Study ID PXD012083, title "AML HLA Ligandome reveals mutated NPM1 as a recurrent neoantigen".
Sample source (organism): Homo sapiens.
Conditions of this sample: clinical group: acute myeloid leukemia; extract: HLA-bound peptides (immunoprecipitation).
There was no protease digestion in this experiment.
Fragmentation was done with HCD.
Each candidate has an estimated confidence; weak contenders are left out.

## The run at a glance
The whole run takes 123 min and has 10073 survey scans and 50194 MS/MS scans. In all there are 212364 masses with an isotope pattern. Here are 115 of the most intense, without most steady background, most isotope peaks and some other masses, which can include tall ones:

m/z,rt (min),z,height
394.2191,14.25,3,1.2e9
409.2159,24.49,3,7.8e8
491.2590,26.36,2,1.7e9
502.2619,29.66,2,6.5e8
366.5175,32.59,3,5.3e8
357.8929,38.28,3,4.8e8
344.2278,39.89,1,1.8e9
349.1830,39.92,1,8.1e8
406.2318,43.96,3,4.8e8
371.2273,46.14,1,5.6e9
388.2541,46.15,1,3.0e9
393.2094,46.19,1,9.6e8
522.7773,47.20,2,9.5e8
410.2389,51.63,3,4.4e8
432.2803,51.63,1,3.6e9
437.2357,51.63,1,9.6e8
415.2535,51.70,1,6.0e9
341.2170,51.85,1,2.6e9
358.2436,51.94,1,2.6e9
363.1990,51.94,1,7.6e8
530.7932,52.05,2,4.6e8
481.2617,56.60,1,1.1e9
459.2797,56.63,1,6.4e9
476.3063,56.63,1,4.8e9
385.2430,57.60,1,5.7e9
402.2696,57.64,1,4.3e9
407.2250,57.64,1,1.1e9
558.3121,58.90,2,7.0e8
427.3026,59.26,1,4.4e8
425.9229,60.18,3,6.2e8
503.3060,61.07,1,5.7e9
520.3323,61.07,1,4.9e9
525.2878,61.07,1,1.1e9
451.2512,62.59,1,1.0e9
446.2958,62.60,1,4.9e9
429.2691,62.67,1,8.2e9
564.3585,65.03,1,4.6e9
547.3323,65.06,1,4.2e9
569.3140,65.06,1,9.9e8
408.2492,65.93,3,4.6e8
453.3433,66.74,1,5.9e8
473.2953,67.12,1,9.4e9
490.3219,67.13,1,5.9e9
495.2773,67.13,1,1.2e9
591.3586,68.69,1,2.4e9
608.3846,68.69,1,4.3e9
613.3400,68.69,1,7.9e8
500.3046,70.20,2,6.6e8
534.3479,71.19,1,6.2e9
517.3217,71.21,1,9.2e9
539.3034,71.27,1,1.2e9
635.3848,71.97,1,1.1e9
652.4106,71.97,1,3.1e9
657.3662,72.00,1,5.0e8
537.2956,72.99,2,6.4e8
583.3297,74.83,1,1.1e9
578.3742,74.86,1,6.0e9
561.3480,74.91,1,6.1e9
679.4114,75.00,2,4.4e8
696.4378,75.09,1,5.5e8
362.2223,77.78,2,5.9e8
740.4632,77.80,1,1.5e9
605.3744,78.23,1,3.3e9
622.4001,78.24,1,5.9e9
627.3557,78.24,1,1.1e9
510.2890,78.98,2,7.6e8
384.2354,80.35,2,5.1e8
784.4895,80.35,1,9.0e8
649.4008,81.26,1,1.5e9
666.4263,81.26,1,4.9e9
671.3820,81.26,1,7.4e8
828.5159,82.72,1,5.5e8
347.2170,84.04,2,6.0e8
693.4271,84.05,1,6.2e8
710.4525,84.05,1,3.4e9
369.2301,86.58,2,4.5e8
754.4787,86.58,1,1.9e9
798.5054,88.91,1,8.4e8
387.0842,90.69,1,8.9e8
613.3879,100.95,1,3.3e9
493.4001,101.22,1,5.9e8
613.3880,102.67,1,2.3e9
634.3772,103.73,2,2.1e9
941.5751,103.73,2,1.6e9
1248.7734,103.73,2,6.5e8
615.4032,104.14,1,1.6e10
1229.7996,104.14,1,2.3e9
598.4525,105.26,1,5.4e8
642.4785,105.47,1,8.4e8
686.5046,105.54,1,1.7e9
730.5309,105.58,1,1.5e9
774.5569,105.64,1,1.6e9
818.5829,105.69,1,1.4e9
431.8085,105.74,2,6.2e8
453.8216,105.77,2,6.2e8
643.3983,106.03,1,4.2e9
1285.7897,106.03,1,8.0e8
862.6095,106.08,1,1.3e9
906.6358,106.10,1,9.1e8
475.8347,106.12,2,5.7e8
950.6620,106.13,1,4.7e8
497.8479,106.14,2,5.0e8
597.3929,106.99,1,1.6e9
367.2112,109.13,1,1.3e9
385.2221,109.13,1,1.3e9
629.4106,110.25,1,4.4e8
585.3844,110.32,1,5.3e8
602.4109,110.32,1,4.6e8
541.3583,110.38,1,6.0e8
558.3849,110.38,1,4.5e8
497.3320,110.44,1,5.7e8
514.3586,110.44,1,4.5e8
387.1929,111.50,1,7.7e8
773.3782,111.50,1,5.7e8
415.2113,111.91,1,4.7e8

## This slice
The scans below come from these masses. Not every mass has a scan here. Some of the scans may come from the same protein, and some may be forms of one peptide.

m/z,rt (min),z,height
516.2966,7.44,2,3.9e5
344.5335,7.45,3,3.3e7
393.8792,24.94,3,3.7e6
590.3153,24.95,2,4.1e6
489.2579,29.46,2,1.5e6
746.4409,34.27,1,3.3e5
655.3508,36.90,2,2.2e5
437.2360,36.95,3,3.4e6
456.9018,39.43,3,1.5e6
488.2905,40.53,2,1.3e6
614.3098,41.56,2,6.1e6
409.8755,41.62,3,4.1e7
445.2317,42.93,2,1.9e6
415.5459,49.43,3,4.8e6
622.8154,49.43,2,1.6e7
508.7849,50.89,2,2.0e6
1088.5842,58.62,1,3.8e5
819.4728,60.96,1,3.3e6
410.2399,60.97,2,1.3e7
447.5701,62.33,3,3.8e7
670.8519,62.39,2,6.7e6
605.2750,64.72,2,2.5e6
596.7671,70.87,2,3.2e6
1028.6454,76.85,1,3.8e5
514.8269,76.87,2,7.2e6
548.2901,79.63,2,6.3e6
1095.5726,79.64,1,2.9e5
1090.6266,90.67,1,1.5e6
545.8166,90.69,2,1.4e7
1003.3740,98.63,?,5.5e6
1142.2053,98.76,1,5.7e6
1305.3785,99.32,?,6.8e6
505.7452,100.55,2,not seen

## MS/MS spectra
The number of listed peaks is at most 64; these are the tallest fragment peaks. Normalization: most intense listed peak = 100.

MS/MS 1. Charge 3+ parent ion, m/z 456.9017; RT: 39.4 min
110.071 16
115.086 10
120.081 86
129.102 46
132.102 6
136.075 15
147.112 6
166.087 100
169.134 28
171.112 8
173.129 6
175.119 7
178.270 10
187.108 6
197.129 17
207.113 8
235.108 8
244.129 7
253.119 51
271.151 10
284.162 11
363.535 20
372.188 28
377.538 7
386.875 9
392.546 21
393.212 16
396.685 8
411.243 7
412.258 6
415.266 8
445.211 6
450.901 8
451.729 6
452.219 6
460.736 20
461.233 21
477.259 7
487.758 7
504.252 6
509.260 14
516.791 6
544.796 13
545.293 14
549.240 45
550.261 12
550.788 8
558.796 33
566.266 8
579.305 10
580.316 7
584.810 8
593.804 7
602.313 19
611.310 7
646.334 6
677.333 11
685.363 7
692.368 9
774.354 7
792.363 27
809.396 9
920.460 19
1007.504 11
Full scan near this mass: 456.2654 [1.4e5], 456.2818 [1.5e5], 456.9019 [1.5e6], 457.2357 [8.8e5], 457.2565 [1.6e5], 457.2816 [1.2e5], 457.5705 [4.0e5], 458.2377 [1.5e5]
Peptide: NRYDKDKPVSF
Assignment confidence: confident, 99%
From: THAP domain-containing protein 1 (THAP1, Q9NVV9)
Matched peaks: 166.087 -> y1 | 120.081 -> immonium F | 253.119 -> y2 | 549.240 -> b4 | 558.796 -> b9^2 | 169.134 -> internal PV-CO | 792.363 -> b6 | 460.736 -> b7^2 | 602.313 -> b10^2 | 920.460 -> b7 | 197.129 -> internal PV | 136.075 -> immonium Y | 509.260 -> b8^2 | 677.333 -> b5 | 284.162 -> internal PVS | 271.151 -> b2 | 692.368 -> y6 | 396.685 -> b6^2 | 235.108 -> y2-H2O | 450.901 -> p-H2O^3 | 774.354 -> b6-H2O | 593.804 -> b10-NH3^2 | 244.129 -> internal DK | 452.219 -> b7-NH3^2 | 412.258 -> internal KPVS | 187.108 -> internal VS | 451.729 -> b7-H2O^2

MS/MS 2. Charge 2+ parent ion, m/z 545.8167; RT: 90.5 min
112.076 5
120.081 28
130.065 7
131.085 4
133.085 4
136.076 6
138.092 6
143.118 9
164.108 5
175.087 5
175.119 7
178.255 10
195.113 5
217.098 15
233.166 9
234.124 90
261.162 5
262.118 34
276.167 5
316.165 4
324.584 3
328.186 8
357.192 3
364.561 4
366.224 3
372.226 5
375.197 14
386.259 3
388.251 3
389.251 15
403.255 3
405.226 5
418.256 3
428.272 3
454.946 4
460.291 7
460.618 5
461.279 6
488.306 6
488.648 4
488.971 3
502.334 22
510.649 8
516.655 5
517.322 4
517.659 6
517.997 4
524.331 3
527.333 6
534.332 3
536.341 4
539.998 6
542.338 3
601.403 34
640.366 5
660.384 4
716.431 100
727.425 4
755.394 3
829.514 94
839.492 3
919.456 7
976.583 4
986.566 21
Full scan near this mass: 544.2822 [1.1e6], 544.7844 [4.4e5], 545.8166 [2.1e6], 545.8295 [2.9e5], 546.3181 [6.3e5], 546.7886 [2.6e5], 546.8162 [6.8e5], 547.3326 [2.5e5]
Peptide: NFIDVIITR
Assignment confidence: confident, 99%
From: Nuclear receptor corepressor 1 (NCOR1, O75376)
Matched peaks: 716.431 -> y6 | 829.514 -> y7 | 234.124 -> a2 | 601.403 -> y5 | 262.118 -> b2 | 120.081 -> immonium F | 502.334 -> y4 | 389.251 -> y3 | 233.166 -> internal FI-CO | 328.186 -> internal IDV | 175.119 -> y1 | 276.167 -> y2 | 372.226 -> y3-NH3 | 261.162 -> internal FI | 976.583 -> y8 | 357.192 -> b3-H2O

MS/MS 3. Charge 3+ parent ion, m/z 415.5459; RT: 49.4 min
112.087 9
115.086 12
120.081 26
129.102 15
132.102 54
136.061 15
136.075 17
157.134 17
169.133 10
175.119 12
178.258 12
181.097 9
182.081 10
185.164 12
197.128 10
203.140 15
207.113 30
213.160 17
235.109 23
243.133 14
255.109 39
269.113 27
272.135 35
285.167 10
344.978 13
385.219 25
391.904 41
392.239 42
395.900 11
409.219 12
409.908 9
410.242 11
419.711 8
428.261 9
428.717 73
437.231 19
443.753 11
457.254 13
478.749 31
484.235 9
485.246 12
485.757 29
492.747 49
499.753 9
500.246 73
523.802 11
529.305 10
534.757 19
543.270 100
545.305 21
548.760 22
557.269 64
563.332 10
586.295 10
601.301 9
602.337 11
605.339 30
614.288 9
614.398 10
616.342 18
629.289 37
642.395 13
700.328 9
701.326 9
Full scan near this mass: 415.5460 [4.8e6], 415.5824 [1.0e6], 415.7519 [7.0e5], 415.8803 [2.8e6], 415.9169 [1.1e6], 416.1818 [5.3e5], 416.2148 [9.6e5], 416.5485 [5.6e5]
Peptide: DRIDEARQEL
Assignment confidence: confident, 99%
From: ADP-ribosylation factor 6 (ARF6, P62330)
Matched peaks: 500.246 -> b4 | 428.717 -> b7^2 | 557.269 -> b9^2 | 132.102 -> y1 | 492.747 -> b8^2 | 255.109 -> b2-NH3 | 629.289 -> b5 | 272.135 -> b2 | 385.219 -> b3 | 548.760 -> b9-NH3^2 | 545.305 -> y4 | 616.342 -> y5 | 243.133 -> y2-H2O | 485.246 -> internal EARQ | 484.235 -> b8-NH3^2 | 700.328 -> b6 | 112.087 -> immonium R-NH3 | 419.711 -> b7-H2O^2

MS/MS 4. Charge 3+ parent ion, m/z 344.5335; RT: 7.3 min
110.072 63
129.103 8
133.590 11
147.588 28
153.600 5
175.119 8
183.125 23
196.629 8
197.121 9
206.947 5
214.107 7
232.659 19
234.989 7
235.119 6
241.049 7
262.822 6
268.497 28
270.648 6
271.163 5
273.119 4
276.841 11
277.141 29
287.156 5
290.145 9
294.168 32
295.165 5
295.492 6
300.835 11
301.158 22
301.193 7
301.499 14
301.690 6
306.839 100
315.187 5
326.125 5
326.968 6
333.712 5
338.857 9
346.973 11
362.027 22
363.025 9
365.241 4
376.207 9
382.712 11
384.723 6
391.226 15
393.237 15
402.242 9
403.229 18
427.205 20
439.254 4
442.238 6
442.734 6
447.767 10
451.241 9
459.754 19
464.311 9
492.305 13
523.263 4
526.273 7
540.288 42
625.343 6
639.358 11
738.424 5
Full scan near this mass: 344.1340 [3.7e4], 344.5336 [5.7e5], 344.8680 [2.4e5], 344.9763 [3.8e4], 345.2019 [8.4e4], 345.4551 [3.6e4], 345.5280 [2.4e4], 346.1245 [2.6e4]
Peptide: HRVVHRDL
Assignment confidence: confident, 99%
From: Cyclin-dependent kinase 6 (CDK6, Q00534)
Matched peaks: 110.072 -> immonium H | 540.288 -> y4 | 294.168 -> b2 | 277.141 -> b2-NH3 | 147.588 -> b2^2 | 403.229 -> y3 | 393.237 -> b3 | 492.305 -> b4 | 639.358 -> y5 | 447.767 -> y7^2 | 338.857 -> p-NH3^3 | 376.207 -> b3-NH3 | 464.311 -> a4 | 197.121 -> b3^2 | 270.648 -> y4^2 | 384.723 -> b6-NH3^2 | 442.238 -> b7-NH3^2 | 738.424 -> y6 | 315.187 -> b5^2 | 365.241 -> a3 | 439.254 -> y7-NH3^2 | 523.263 -> y4-NH3

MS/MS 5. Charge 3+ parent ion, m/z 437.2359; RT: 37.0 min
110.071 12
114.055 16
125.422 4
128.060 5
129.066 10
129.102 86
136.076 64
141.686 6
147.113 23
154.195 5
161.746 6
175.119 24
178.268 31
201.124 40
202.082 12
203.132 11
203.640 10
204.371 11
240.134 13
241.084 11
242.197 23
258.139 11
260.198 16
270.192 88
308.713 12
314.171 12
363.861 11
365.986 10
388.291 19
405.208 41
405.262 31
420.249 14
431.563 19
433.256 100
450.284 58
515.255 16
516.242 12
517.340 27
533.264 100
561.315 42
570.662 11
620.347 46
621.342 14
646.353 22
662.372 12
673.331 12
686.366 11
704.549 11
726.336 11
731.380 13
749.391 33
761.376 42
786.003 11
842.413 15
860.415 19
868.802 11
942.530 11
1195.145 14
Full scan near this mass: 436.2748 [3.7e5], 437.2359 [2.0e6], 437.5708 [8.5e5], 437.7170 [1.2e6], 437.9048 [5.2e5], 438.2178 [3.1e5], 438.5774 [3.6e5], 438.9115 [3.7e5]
Peptide: RLYQECEKLK
Assignment confidence: confident, 99%
From: Heat shock protein 105 kDa (HSPH1, Q92598) (or a close relative)
Matched peaks: 433.256 -> b3 | 270.192 -> b2 | 129.102 -> y1-H2O | 136.076 -> immonium Y | 620.347 -> y5 | 561.315 -> b4 | 749.391 -> y6 | 405.262 -> a3 | 517.340 -> y4 | 242.197 -> a2 | 147.113 -> y1 | 388.291 -> y3 | 431.563 -> p-NH3^3 | 860.415 -> y7-NH3 | 260.198 -> y2 | 731.380 -> y6-H2O | 673.331 -> b5-NH3

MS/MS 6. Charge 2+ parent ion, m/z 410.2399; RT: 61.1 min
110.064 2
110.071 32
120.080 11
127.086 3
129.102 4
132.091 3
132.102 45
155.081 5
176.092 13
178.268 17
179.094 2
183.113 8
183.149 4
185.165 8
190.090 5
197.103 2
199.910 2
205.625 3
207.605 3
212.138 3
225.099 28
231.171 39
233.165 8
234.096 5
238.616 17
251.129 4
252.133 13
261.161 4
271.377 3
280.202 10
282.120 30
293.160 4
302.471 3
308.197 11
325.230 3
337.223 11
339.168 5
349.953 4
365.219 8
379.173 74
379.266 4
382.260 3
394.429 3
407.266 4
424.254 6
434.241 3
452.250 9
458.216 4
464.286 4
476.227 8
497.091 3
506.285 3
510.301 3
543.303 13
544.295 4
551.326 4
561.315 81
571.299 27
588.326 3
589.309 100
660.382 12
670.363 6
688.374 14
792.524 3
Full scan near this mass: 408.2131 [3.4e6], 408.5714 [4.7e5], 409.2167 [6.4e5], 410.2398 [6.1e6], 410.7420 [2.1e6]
Peptide: HSGPPIVI
Assignment confidence: confident, 99%
From: Uncharacterized protein C15orf39 (C15orf39, Q6ZRI6)
Matched peaks: 589.309 -> b6 | 561.315 -> a6 | 379.173 -> b4 | 132.102 -> y1 | 231.171 -> y2 | 110.071 -> immonium H | 282.120 -> b3 | 225.099 -> b2 | 571.299 -> b6-H2O | 238.616 -> b5^2 | 688.374 -> b7 | 252.133 -> internal GPP | 660.382 -> a7 | 308.197 -> internal PPI | 476.227 -> b5 | 365.219 -> internal GPPI | 670.363 -> b7-H2O | 190.090 -> b4^2 | 339.168 -> internal SGPP | 155.081 -> internal GP | 458.216 -> b5-H2O | 407.266 -> internal PPIV | 127.086 -> internal GP-CO | 197.103 -> a2

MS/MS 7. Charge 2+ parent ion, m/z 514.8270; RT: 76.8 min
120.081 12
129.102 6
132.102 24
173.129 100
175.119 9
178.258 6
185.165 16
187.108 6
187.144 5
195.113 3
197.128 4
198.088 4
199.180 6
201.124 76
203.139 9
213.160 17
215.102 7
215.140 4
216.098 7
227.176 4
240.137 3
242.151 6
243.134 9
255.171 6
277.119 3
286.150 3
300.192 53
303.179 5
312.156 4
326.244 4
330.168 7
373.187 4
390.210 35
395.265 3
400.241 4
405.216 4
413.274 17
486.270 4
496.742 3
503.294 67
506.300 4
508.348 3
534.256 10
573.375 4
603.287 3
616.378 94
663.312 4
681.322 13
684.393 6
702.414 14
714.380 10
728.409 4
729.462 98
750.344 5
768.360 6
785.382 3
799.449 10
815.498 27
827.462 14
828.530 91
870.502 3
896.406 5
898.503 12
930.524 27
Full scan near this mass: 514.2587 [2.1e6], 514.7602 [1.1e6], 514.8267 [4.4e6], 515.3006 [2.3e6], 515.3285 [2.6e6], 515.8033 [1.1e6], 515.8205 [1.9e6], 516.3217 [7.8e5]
Peptide: SIVLILSQR
Assignment confidence: confident, 99%
From: E3 ubiquitin-protein ligase RNF139 (RNF139, Q8WU17)
Matched peaks: 173.129 -> a2 | 729.462 -> y6 | 616.378 -> y5 | 828.530 -> y7 | 201.124 -> b2 | 503.294 -> y4 | 300.192 -> b3 | 390.210 -> y3 | 413.274 -> b4 | 213.160 -> internal IV | 185.165 -> internal IV-CO | 175.119 -> y1 | 216.098 -> internal SQ | 199.180 -> internal LI-CO | 303.179 -> y2 | 198.088 -> internal SQ-H2O | 373.187 -> y3-NH3 | 326.244 -> internal IVL | 486.270 -> y4-NH3 | 227.176 -> internal LI | 395.265 -> b4-H2O | 508.348 -> b5-H2O | 286.150 -> y2-NH3
Further peaks fit a co-eluting peptide: VDLERTIAL/2 at m/z 515.30, with 132.102 -> y1 | 203.139 -> y2 | 215.102 -> b2 | 573.375 -> y5 | 702.414 -> y6 | 714.380 -> b6 | 815.498 -> y7 | 827.462 -> b7 | 898.503 -> b8 | 930.524 -> y8

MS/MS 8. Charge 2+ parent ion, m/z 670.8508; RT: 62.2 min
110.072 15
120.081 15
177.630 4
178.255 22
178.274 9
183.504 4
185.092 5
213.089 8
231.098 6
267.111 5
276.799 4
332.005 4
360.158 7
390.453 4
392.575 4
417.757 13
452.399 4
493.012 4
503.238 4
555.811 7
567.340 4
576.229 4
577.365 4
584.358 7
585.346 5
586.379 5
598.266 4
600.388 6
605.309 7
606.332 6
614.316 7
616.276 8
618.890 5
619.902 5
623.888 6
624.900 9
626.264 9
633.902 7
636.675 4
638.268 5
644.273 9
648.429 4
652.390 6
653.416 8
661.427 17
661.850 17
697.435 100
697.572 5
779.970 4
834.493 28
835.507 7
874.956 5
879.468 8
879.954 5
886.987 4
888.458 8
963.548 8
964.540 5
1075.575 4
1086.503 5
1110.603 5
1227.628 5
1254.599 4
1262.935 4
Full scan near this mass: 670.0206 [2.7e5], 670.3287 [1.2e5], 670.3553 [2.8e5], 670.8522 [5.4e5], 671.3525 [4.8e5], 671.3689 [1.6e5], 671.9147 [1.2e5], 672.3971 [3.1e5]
Peptide: ETFEHPNVVRL
Assignment confidence: confident, 99%
From: Cyclin-dependent kinase 6 (CDK6, Q00534)
Matched peaks: 697.435 -> y6 | 834.493 -> y7 | 661.850 -> p-H2O^2 | 120.081 -> immonium F | 110.072 -> immonium H | 417.757 -> y7^2 | 644.273 -> b5 | 626.264 -> b5-H2O | 963.548 -> y8 | 213.089 -> b2-H2O | 616.276 -> a5 | 360.158 -> b3-H2O | 555.811 -> y9^2 | 605.309 -> b10^2 | 231.098 -> b2 | 606.332 -> y10^2 | 600.388 -> y5 | 267.111 -> internal EH | 1110.603 -> y9

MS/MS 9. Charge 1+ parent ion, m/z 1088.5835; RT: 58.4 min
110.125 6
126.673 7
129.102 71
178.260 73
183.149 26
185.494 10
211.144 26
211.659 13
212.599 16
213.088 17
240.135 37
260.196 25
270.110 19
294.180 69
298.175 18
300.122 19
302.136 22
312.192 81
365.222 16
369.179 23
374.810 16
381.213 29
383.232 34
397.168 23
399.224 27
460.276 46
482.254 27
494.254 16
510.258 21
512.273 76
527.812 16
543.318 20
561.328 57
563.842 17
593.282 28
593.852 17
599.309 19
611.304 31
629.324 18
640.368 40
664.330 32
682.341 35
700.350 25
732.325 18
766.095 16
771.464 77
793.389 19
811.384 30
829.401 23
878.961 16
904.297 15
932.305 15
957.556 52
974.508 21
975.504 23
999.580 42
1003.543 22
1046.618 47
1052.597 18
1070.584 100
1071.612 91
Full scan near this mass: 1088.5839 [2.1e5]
Peptide: ETSPLTAEKL
Assignment confidence: confident, 99%
From: G1/S-specific cyclin-D2 (CCND2, P30279)
Matched peaks: 1070.584 -> p-H2O | 312.192 -> internal PLT | 771.464 -> y7 | 512.273 -> internal PLTAE | 294.180 -> internal PLT-H2O | 561.328 -> y5 | 460.276 -> y4 | 640.368 -> internal PLTAEK | 682.341 -> b7-H2O | 383.232 -> internal PLTA | 611.304 -> b6-H2O | 811.384 -> b8-H2O | 399.224 -> internal TSPL | 700.350 -> b7 | 260.196 -> y2 | 829.401 -> b8 | 302.136 -> internal TAE | 510.258 -> b5-H2O | 543.318 -> y5-H2O | 629.324 -> b6 | 298.175 -> internal SPL

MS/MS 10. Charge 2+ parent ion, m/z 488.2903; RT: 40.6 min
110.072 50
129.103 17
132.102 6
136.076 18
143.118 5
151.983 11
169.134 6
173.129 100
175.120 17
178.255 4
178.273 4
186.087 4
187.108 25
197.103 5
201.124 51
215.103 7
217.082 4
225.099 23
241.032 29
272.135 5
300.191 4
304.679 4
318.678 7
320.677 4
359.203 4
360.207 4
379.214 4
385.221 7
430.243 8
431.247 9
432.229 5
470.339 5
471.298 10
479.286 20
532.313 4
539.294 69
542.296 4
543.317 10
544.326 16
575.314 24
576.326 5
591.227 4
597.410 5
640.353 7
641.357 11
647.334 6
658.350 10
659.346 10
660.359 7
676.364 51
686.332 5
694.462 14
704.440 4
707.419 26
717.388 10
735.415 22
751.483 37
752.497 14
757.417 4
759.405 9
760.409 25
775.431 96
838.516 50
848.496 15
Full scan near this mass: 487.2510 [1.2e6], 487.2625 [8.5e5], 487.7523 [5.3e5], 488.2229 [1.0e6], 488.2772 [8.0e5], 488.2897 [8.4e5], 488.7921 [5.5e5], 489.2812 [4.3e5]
Peptide: HSGPPIVIR
Assignment confidence: confident, 99%
From: Uncharacterized protein C15orf39 (C15orf39, Q6ZRI6)
Matched peaks: 110.072 -> immonium H | 838.516 -> y8 | 751.483 -> y7 | 225.099 -> b2 | 479.286 -> p-H2O^2 | 175.120 -> y1 | 694.462 -> y6 | 597.410 -> y5 | 197.103 -> a2

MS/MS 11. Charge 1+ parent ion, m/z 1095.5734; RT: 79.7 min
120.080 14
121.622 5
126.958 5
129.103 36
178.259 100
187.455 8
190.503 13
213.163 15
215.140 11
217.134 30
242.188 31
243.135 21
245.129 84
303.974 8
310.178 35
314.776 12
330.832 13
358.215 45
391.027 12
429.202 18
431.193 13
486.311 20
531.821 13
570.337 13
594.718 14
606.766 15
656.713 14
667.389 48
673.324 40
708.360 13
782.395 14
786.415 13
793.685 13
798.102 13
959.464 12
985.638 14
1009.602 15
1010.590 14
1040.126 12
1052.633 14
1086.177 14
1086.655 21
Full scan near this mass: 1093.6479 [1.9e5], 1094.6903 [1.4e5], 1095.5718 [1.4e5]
Peptide: LEADPFLKY
Assignment confidence: confident, 99%
From: Cyclin-A1 (CCNA1, P78396)
Matched peaks: 667.389 -> y5 | 358.215 -> internal PFL | 673.324 -> b6 | 310.178 -> y2 | 243.135 -> b2 | 486.311 -> internal PFLK | 429.202 -> b4 | 782.395 -> y6 | 120.080 -> immonium F | 431.193 -> internal ADPF | 570.337 -> y4 | 786.415 -> b7 | 215.140 -> a2

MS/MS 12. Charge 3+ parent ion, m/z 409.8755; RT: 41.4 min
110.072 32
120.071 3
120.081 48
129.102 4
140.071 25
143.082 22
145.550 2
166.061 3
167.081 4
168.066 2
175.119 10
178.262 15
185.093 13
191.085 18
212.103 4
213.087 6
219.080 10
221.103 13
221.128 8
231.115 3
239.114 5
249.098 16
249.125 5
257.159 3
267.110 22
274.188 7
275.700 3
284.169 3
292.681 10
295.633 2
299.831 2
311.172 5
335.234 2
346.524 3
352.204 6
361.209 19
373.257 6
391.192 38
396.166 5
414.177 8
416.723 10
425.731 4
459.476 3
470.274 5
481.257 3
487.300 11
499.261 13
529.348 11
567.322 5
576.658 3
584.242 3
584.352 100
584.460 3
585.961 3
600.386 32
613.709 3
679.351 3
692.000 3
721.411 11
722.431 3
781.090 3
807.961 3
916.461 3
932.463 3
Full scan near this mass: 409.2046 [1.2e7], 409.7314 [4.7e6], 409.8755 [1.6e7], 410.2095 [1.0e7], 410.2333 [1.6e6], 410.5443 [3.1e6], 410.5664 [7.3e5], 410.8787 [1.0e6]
Against scan 8, the neutral mass is about 113.08 Da lighter. Moved by the same mass, divided by the ion's charge: scan 8's y5 to 487.300 (y4 here), y6 to 584.352 (y5 here), y7 to 721.411 (y6 here), y7^2 to 361.209 (y6^2 here), y9^2 to 499.261 (y8^2 here).
Peptide: ETFEHPNVVR
Assignment confidence: confident, 99%
From: Cyclin-dependent kinase 6 (CDK6, Q00534)
Matched peaks: 584.352 -> y5 | 120.081 -> immonium F | 110.072 -> immonium H | 267.110 -> internal EH | 361.209 -> y6^2 | 249.098 -> internal EH-H2O | 499.261 -> y8^2 | 721.411 -> y6 | 487.300 -> y4 | 175.119 -> y1 | 292.681 -> y5^2 | 416.723 -> y7-H2O^2 | 414.177 -> internal FEH | 221.128 -> internal TF-CO | 274.188 -> y2 | 373.257 -> y3 | 213.087 -> b2-H2O | 567.322 -> y5-NH3 | 249.125 -> internal TF | 396.166 -> internal FEH-H2O | 311.172 -> internal PNV | 470.274 -> y4-NH3 | 239.114 -> internal EH-CO | 425.731 -> y7^2 | 212.103 -> internal PN | 284.169 -> y5-NH3^2 | 231.115 -> internal TF-H2O | 257.159 -> y2-NH3

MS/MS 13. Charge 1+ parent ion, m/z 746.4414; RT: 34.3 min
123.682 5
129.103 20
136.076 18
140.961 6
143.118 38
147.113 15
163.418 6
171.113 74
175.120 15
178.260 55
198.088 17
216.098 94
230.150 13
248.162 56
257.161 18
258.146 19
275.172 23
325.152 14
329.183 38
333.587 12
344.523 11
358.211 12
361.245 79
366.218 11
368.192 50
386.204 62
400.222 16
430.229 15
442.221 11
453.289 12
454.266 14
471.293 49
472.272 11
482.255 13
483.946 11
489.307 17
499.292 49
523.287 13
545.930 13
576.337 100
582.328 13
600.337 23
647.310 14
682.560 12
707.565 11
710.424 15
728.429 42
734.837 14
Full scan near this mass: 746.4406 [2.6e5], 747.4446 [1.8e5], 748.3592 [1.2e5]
Peptide: AVSQLTK
Assignment confidence: probable, 85%
Matched peaks: 576.337 -> y5 | 216.098 -> internal SQ | 361.245 -> y3 | 171.113 -> b2 | 386.204 -> b4 | 248.162 -> y2 | 368.192 -> b4-H2O | 471.293 -> y4-H2O | 499.292 -> b5 | 728.429 -> p-H2O | 143.118 -> a2 | 329.183 -> internal SQL | 600.337 -> b6 | 129.103 -> y1-H2O | 258.146 -> b3 | 198.088 -> internal SQ-H2O | 489.307 -> y4 | 430.229 -> internal SQLT | 147.113 -> y1 | 230.150 -> a3 | 582.328 -> b6-H2O | 358.211 -> a4

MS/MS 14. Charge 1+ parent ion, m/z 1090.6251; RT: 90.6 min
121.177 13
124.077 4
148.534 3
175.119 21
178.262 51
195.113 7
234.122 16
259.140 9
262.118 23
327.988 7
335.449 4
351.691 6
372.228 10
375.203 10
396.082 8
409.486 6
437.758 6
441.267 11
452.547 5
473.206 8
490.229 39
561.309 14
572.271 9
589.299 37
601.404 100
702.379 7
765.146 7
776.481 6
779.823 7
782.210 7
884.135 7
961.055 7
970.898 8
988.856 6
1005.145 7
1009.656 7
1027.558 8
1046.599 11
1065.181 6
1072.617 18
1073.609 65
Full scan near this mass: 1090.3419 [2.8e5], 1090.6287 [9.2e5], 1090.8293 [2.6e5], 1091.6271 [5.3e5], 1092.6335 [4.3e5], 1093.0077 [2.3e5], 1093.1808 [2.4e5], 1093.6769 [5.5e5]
The same neutral mass as scan 2, in a different charge state and at about the same time. The peaks in common include that scan's b2, y1 and y5.
Peptide: NFIDVIITR
Assignment confidence: confident, 99%
From: Nuclear receptor corepressor 1 (NCOR1, O75376)
Matched peaks: 601.404 -> y5 | 1073.609 -> p-NH3 | 490.229 -> b4 | 589.299 -> b5 | 262.118 -> b2 | 175.119 -> y1 | 1072.617 -> p-H2O | 234.122 -> a2 | 441.267 -> internal IDVI | 375.203 -> b3 | 572.271 -> b5-NH3 | 473.206 -> b4-NH3 | 702.379 -> b6

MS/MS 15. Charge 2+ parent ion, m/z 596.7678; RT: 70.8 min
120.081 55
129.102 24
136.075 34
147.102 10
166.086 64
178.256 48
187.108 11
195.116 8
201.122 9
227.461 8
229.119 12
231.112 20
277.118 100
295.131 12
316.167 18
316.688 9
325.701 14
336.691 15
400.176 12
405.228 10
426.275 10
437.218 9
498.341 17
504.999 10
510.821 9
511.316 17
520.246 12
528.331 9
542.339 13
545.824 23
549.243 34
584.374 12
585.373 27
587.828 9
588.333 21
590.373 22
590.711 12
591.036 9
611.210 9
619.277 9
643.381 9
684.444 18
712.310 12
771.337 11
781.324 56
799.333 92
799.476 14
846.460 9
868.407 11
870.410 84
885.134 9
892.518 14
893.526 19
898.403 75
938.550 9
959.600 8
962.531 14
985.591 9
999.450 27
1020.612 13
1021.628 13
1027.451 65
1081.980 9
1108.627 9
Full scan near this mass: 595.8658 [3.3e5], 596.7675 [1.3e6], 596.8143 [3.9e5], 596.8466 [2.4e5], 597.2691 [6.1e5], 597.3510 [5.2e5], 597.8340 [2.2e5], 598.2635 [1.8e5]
Peptide: NRYDYSVEF
Assignment confidence: confident, 99%
From: Small RNA 2'-O-methyltransferase (HENMT1, Q5T8I9)
Matched peaks: 277.118 -> y2-H2O | 799.333 -> b6 | 870.410 -> a7 | 898.403 -> b7 | 1027.451 -> b8 | 166.086 -> y1 | 781.324 -> b6-H2O | 120.081 -> immonium F | 136.075 -> immonium Y | 549.243 -> b4 | 999.450 -> a8 | 295.131 -> y2 | 229.119 -> internal VE | 712.310 -> b5 | 400.176 -> b6^2 | 187.108 -> internal SV | 201.122 -> internal VE-CO

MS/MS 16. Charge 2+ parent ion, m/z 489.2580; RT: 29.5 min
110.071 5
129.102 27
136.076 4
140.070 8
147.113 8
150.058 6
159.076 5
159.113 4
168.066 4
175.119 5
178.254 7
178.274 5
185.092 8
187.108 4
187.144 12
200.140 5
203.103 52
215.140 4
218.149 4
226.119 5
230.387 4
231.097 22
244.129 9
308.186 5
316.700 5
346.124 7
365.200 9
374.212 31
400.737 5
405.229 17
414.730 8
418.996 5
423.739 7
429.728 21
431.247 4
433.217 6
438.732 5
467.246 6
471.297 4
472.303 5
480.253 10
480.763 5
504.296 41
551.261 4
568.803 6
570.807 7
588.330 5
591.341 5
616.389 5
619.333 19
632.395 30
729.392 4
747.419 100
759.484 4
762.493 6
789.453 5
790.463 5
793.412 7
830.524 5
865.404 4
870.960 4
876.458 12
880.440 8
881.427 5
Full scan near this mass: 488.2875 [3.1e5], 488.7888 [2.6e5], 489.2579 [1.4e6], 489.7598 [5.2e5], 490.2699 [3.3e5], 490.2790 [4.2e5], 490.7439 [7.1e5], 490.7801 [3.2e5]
Peptide: TEDKVRVM
Assignment confidence: confident, 99%
From: Caspase-4 (CASP4, P49662)
Matched peaks: 747.419 -> y6 | 203.103 -> a2 | 504.296 -> y4 | 374.212 -> y6^2 | 632.395 -> y5 | 231.097 -> b2 | 429.728 -> y7-H2O^2 | 405.229 -> y3 | 876.458 -> y7 | 480.253 -> p-H2O^2 | 365.200 -> b6^2 | 244.129 -> internal DK | 414.730 -> b7^2 | 346.124 -> b3 | 150.058 -> y1 | 316.700 -> y5^2 | 438.732 -> y7^2 | 308.186 -> y5-NH3^2 | 729.392 -> b6

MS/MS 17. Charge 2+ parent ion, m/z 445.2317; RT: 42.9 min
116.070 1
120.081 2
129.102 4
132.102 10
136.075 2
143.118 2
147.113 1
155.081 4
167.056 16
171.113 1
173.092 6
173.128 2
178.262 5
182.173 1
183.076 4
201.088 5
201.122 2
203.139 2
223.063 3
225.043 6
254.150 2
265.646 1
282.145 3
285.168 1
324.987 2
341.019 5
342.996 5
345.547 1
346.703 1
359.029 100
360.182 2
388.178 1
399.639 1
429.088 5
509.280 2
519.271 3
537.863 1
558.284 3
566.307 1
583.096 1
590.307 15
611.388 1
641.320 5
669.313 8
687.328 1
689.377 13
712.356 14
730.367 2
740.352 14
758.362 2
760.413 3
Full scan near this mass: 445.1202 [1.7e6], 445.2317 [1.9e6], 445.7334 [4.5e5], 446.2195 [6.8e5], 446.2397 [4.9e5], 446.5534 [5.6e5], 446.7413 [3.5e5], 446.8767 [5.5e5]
Peptide: EAVARGCAL
Assignment confidence: confident, 99%
From: Heat shock protein 105 kDa (HSPH1, Q92598) (or a close relative)
Matched peaks: 590.307 -> y6 | 740.352 -> b8-H2O | 689.377 -> y7 | 132.102 -> y1 | 669.313 -> b7-H2O | 173.092 -> a2 | 201.088 -> b2 | 183.076 -> b2-H2O | 760.413 -> y8 | 519.271 -> y5 | 282.145 -> b3-H2O | 203.139 -> y2 | 758.362 -> b8 | 509.280 -> b5-H2O | 730.367 -> a8 | 566.307 -> b6-H2O | 388.178 -> internal ARGC | 687.328 -> b7 | 285.168 -> internal ARG

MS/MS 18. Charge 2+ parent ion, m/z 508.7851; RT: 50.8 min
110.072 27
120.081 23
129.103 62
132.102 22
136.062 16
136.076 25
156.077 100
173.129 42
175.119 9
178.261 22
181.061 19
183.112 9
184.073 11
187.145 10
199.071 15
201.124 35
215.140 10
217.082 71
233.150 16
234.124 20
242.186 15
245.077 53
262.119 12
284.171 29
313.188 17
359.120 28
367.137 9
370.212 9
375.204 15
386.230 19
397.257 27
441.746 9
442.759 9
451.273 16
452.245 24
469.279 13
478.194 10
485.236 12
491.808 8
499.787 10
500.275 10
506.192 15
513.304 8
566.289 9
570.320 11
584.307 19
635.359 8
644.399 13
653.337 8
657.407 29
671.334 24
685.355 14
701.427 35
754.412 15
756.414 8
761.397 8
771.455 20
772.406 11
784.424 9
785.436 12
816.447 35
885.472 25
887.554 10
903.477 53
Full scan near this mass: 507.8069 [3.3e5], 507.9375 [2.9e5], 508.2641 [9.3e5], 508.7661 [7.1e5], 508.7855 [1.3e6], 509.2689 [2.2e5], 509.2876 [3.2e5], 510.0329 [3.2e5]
Peptide: ISDGPSKVTL
Assignment confidence: confident, 99%
From: Coilin (COIL, P38432)
Matched peaks: 903.477 -> y9 | 173.129 -> a2 | 701.427 -> y7 | 201.124 -> b2 | 816.447 -> y8 | 885.472 -> b9 | 452.245 -> y9^2 | 132.102 -> y1 | 313.188 -> internal PSK | 233.150 -> y2 | 685.355 -> b7 | 644.399 -> y6 | 499.787 -> p-H2O^2 | 500.275 -> p-NH3^2 | 215.140 -> y2-H2O | 183.112 -> b2-H2O | 784.424 -> b8 | 370.212 -> internal GPSK | 513.304 -> internal PSKVT
Further peaks fit a co-eluting peptide: DENFILKH/2 at m/z 508.26, with 156.077 -> y1 | 245.077 -> b2 | 284.171 -> y2 | 359.120 -> b3 | 397.257 -> y3 | 506.192 -> b4 | 657.407 -> y5 | 771.455 -> y6

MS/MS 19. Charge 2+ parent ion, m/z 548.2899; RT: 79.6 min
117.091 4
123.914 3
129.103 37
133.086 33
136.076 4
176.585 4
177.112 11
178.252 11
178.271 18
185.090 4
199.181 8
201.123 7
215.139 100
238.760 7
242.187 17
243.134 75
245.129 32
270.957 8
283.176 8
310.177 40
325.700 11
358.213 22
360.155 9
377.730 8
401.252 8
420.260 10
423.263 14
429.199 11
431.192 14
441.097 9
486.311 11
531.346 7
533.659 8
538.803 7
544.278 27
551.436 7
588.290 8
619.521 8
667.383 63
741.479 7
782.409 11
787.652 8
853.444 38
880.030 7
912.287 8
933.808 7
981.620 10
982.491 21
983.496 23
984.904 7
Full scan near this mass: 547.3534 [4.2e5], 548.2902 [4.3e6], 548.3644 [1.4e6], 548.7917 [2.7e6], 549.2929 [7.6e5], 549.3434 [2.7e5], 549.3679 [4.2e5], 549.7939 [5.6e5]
The same neutral mass as scan 11, in a different charge state and at about the same time. The peaks in common include scan 11's b2, b4, y2, y5 and y6.
Peptide: LEADPFLKY
Assignment confidence: confident, 99%
From: Cyclin-A1 (CCNA1, P78396)
Matched peaks: 215.139 -> a2 | 243.134 -> b2 | 667.383 -> y5 | 310.177 -> y2 | 853.444 -> y7 | 245.129 -> internal PF | 983.496 -> y8 iso1 | 358.213 -> internal PFL | 982.491 -> y8 | 242.187 -> internal LK | 423.263 -> y3 | 431.192 -> internal ADPF | 486.311 -> internal PFLK | 429.199 -> b4 | 782.409 -> y6 | 360.155 -> internal DPF | 136.076 -> immonium Y

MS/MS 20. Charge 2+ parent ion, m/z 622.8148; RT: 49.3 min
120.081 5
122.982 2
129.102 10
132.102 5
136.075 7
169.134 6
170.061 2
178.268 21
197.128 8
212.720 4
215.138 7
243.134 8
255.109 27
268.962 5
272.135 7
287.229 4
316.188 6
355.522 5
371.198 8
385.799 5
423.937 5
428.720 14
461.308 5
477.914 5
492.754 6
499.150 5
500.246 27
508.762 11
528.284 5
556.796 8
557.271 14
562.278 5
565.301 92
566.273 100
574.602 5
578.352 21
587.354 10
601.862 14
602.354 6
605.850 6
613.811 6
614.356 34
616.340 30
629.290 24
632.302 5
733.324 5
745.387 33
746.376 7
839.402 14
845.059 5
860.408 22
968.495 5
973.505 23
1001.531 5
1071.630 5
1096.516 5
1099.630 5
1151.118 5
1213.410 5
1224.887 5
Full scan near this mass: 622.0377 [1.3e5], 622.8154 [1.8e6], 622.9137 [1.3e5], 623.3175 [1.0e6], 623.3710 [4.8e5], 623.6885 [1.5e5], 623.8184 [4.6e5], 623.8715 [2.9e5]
The same neutral mass as scan 3, at another charge and at about the same time. Recurring here: that scan's b2, b4, b5, b7^2, b8^2, b9^2, y1 and y5.
Peptide: DRIDEARQEL
Assignment confidence: confident, 99%
From: ADP-ribosylation factor 6 (ARF6, P62330)
Matched peaks: 565.301 -> y9^2 | 745.387 -> y6 | 616.340 -> y5 | 255.109 -> b2-NH3 | 500.246 -> b4 | 629.290 -> b5 | 973.505 -> y8 | 860.408 -> y7 | 557.271 -> b9^2 | 428.720 -> b7^2 | 839.402 -> b7-NH3 | 556.796 -> y9-NH3^2 | 371.198 -> y3-H2O | 243.134 -> y2-H2O | 272.135 -> b2 | 492.754 -> b8^2 | 613.811 -> p-H2O^2 | 1096.516 -> b9-NH3 | 132.102 -> y1 | 528.284 -> y4-NH3

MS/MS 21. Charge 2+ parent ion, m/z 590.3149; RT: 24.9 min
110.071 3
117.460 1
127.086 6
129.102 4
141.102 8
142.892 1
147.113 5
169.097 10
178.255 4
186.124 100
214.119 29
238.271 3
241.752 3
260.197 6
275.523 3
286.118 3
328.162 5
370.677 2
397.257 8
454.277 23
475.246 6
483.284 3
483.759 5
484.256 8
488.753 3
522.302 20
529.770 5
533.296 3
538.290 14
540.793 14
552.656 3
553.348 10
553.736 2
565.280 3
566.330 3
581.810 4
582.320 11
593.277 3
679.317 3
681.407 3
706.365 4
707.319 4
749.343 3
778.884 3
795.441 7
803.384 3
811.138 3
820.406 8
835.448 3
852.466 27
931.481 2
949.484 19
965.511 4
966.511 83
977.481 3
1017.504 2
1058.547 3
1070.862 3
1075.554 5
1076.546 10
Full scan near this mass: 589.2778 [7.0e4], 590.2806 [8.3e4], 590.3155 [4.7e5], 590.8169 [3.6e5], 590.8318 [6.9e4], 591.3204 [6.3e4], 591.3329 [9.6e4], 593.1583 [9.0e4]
Peptide: NVNGNQVGHLK
Assignment confidence: confident, 99%
From: Helicase-like transcription factor (HLTF, Q14527)
Matched peaks: 186.124 -> a2 | 966.511 -> y9 | 214.119 -> b2 | 852.466 -> y8 | 454.277 -> y4 | 949.484 -> y9-NH3 | 553.348 -> y5 | 397.257 -> y3 | 795.441 -> y7 | 260.197 -> y2 | 475.246 -> y9-NH3^2 | 483.759 -> y9^2 | 147.113 -> y1 | 328.162 -> b3 | 581.810 -> p-NH3^2 | 129.102 -> y1-H2O | 681.407 -> y6 | 110.071 -> immonium H | 286.118 -> internal NGN | 533.296 -> y10^2 | 835.448 -> y8-NH3

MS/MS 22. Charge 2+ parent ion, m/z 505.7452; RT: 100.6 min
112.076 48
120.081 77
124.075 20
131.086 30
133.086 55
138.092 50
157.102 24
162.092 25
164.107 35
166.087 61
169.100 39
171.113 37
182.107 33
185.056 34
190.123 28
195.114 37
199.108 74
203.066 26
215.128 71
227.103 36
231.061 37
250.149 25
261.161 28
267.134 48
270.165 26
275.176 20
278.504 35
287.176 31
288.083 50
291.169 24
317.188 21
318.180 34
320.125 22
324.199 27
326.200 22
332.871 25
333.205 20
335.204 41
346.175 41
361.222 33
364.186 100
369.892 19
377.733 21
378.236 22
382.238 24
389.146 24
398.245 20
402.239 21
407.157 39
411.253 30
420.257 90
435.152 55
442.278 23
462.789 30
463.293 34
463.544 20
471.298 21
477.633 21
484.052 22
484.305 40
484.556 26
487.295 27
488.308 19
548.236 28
Peptide: DDGFLVPTF
Assignment confidence: confident, 99%
From: Ribosomal biogenesis protein LAS1L (LAS1L, Q9Y4W2)
Matched peaks: 364.186 -> y3 | 120.081 -> immonium F | 166.087 -> y1 | 435.152 -> b4 | 288.083 -> b3 | 267.134 -> y2 | 346.175 -> y3-H2O | 407.157 -> a4 | 231.061 -> b2 | 318.180 -> internal GFL | 548.236 -> b5 | 203.066 -> a2 | 320.125 -> internal DGF

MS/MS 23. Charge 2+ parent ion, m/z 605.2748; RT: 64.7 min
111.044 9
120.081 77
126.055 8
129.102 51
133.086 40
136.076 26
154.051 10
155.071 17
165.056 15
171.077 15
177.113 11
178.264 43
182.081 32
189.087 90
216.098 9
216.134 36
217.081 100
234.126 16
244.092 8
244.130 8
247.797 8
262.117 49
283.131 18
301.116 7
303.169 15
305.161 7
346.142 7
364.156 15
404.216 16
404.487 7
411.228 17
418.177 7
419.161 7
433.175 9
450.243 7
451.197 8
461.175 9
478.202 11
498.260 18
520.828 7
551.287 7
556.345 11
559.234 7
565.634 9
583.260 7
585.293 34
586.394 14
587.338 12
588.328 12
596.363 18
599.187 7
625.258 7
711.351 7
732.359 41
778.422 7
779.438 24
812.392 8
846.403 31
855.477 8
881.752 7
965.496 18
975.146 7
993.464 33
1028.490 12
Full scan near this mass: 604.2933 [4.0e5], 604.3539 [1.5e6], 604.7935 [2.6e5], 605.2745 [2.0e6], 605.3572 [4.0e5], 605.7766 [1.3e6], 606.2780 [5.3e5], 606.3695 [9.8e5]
Peptide: SEFNFSSKTY
Assignment confidence: confident, 99%
From: Centromere protein I (CENPI, Q92674)
Matched peaks: 217.081 -> b2 | 189.087 -> a2 | 120.081 -> immonium F | 732.359 -> y6 | 216.134 -> internal SK | 585.293 -> y5 | 993.464 -> y8 | 182.081 -> y1 | 846.403 -> y7 | 136.076 -> immonium Y | 283.131 -> y2 | 498.260 -> y4 | 411.228 -> y3 | 404.216 -> internal SSKT | 303.169 -> internal SSK | 364.156 -> b3 | 1028.490 -> b9 | 478.202 -> b4 | 461.175 -> b4-NH3 | 346.142 -> b3-H2O | 625.258 -> b5

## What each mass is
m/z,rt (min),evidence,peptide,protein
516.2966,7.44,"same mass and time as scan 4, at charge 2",HRVVHRDL,CDK6
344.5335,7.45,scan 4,HRVVHRDL,CDK6
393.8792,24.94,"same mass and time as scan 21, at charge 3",NVNGNQVGHLK,HLTF
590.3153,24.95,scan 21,NVNGNQVGHLK,HLTF
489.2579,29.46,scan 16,TEDKVRVM,CASP4
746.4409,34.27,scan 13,AVSQLTK,-
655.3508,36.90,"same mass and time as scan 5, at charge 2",RLYQECEKLK,HSPH1 (or a close relative)
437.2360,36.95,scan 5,RLYQECEKLK,HSPH1 (or a close relative)
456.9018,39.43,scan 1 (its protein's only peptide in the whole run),NRYDKDKPVSF,THAP1 (rests on one peptide)
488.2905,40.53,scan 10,HSGPPIVIR,C15orf39
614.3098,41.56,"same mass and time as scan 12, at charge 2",ETFEHPNVVR,CDK6
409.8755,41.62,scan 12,ETFEHPNVVR,CDK6
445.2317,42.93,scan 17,EAVARGCAL,HSPH1 (or a close relative)
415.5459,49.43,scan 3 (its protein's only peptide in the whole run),DRIDEARQEL,ARF6 (rests on one peptide)
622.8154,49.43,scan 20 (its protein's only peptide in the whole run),DRIDEARQEL,ARF6 (rests on one peptide)
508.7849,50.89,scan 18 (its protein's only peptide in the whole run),ISDGPSKVTL,COIL (rests on one peptide)
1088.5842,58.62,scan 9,ETSPLTAEKL,CCND2
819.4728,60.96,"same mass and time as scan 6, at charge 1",HSGPPIVI,C15orf39
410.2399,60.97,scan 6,HSGPPIVI,C15orf39
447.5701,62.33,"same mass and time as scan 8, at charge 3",ETFEHPNVVRL,CDK6
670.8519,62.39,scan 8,ETFEHPNVVRL,CDK6
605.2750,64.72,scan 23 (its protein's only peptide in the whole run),SEFNFSSKTY,CENPI (rests on one peptide)
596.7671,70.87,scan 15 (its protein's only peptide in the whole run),NRYDYSVEF,HENMT1 (rests on one peptide)
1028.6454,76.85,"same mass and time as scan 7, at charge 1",SIVLILSQR,RNF139
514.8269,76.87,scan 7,SIVLILSQR,RNF139
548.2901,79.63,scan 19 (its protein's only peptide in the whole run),LEADPFLKY,CCNA1 (rests on one peptide)
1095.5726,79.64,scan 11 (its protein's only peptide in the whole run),LEADPFLKY,CCNA1 (rests on one peptide)
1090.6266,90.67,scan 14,NFIDVIITR,NCOR1
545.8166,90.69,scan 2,NFIDVIITR,NCOR1
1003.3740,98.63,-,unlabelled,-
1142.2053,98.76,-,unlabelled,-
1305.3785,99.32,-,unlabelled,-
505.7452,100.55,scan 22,DDGFLVPTF,LAS1L

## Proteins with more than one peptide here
- Scans 4, 8 and 12: 3 peptides of Cyclin-dependent kinase 6 (CDK6, Q00534). These scans cover residues 69-79 and 139-146 of its 326 residues.
- Scans 5 and 17: 2 peptides of Heat shock protein 105 kDa (HSPH1, Q92598). These scans cover residues 265-274 and 370-378 of its 858 residues. Each could also come from a close relative.
- Scans 6 and 10: 2 peptides of Uncharacterized protein C15orf39 (C15orf39, Q6ZRI6). These scans cover residues 457-465 of its 1047 residues.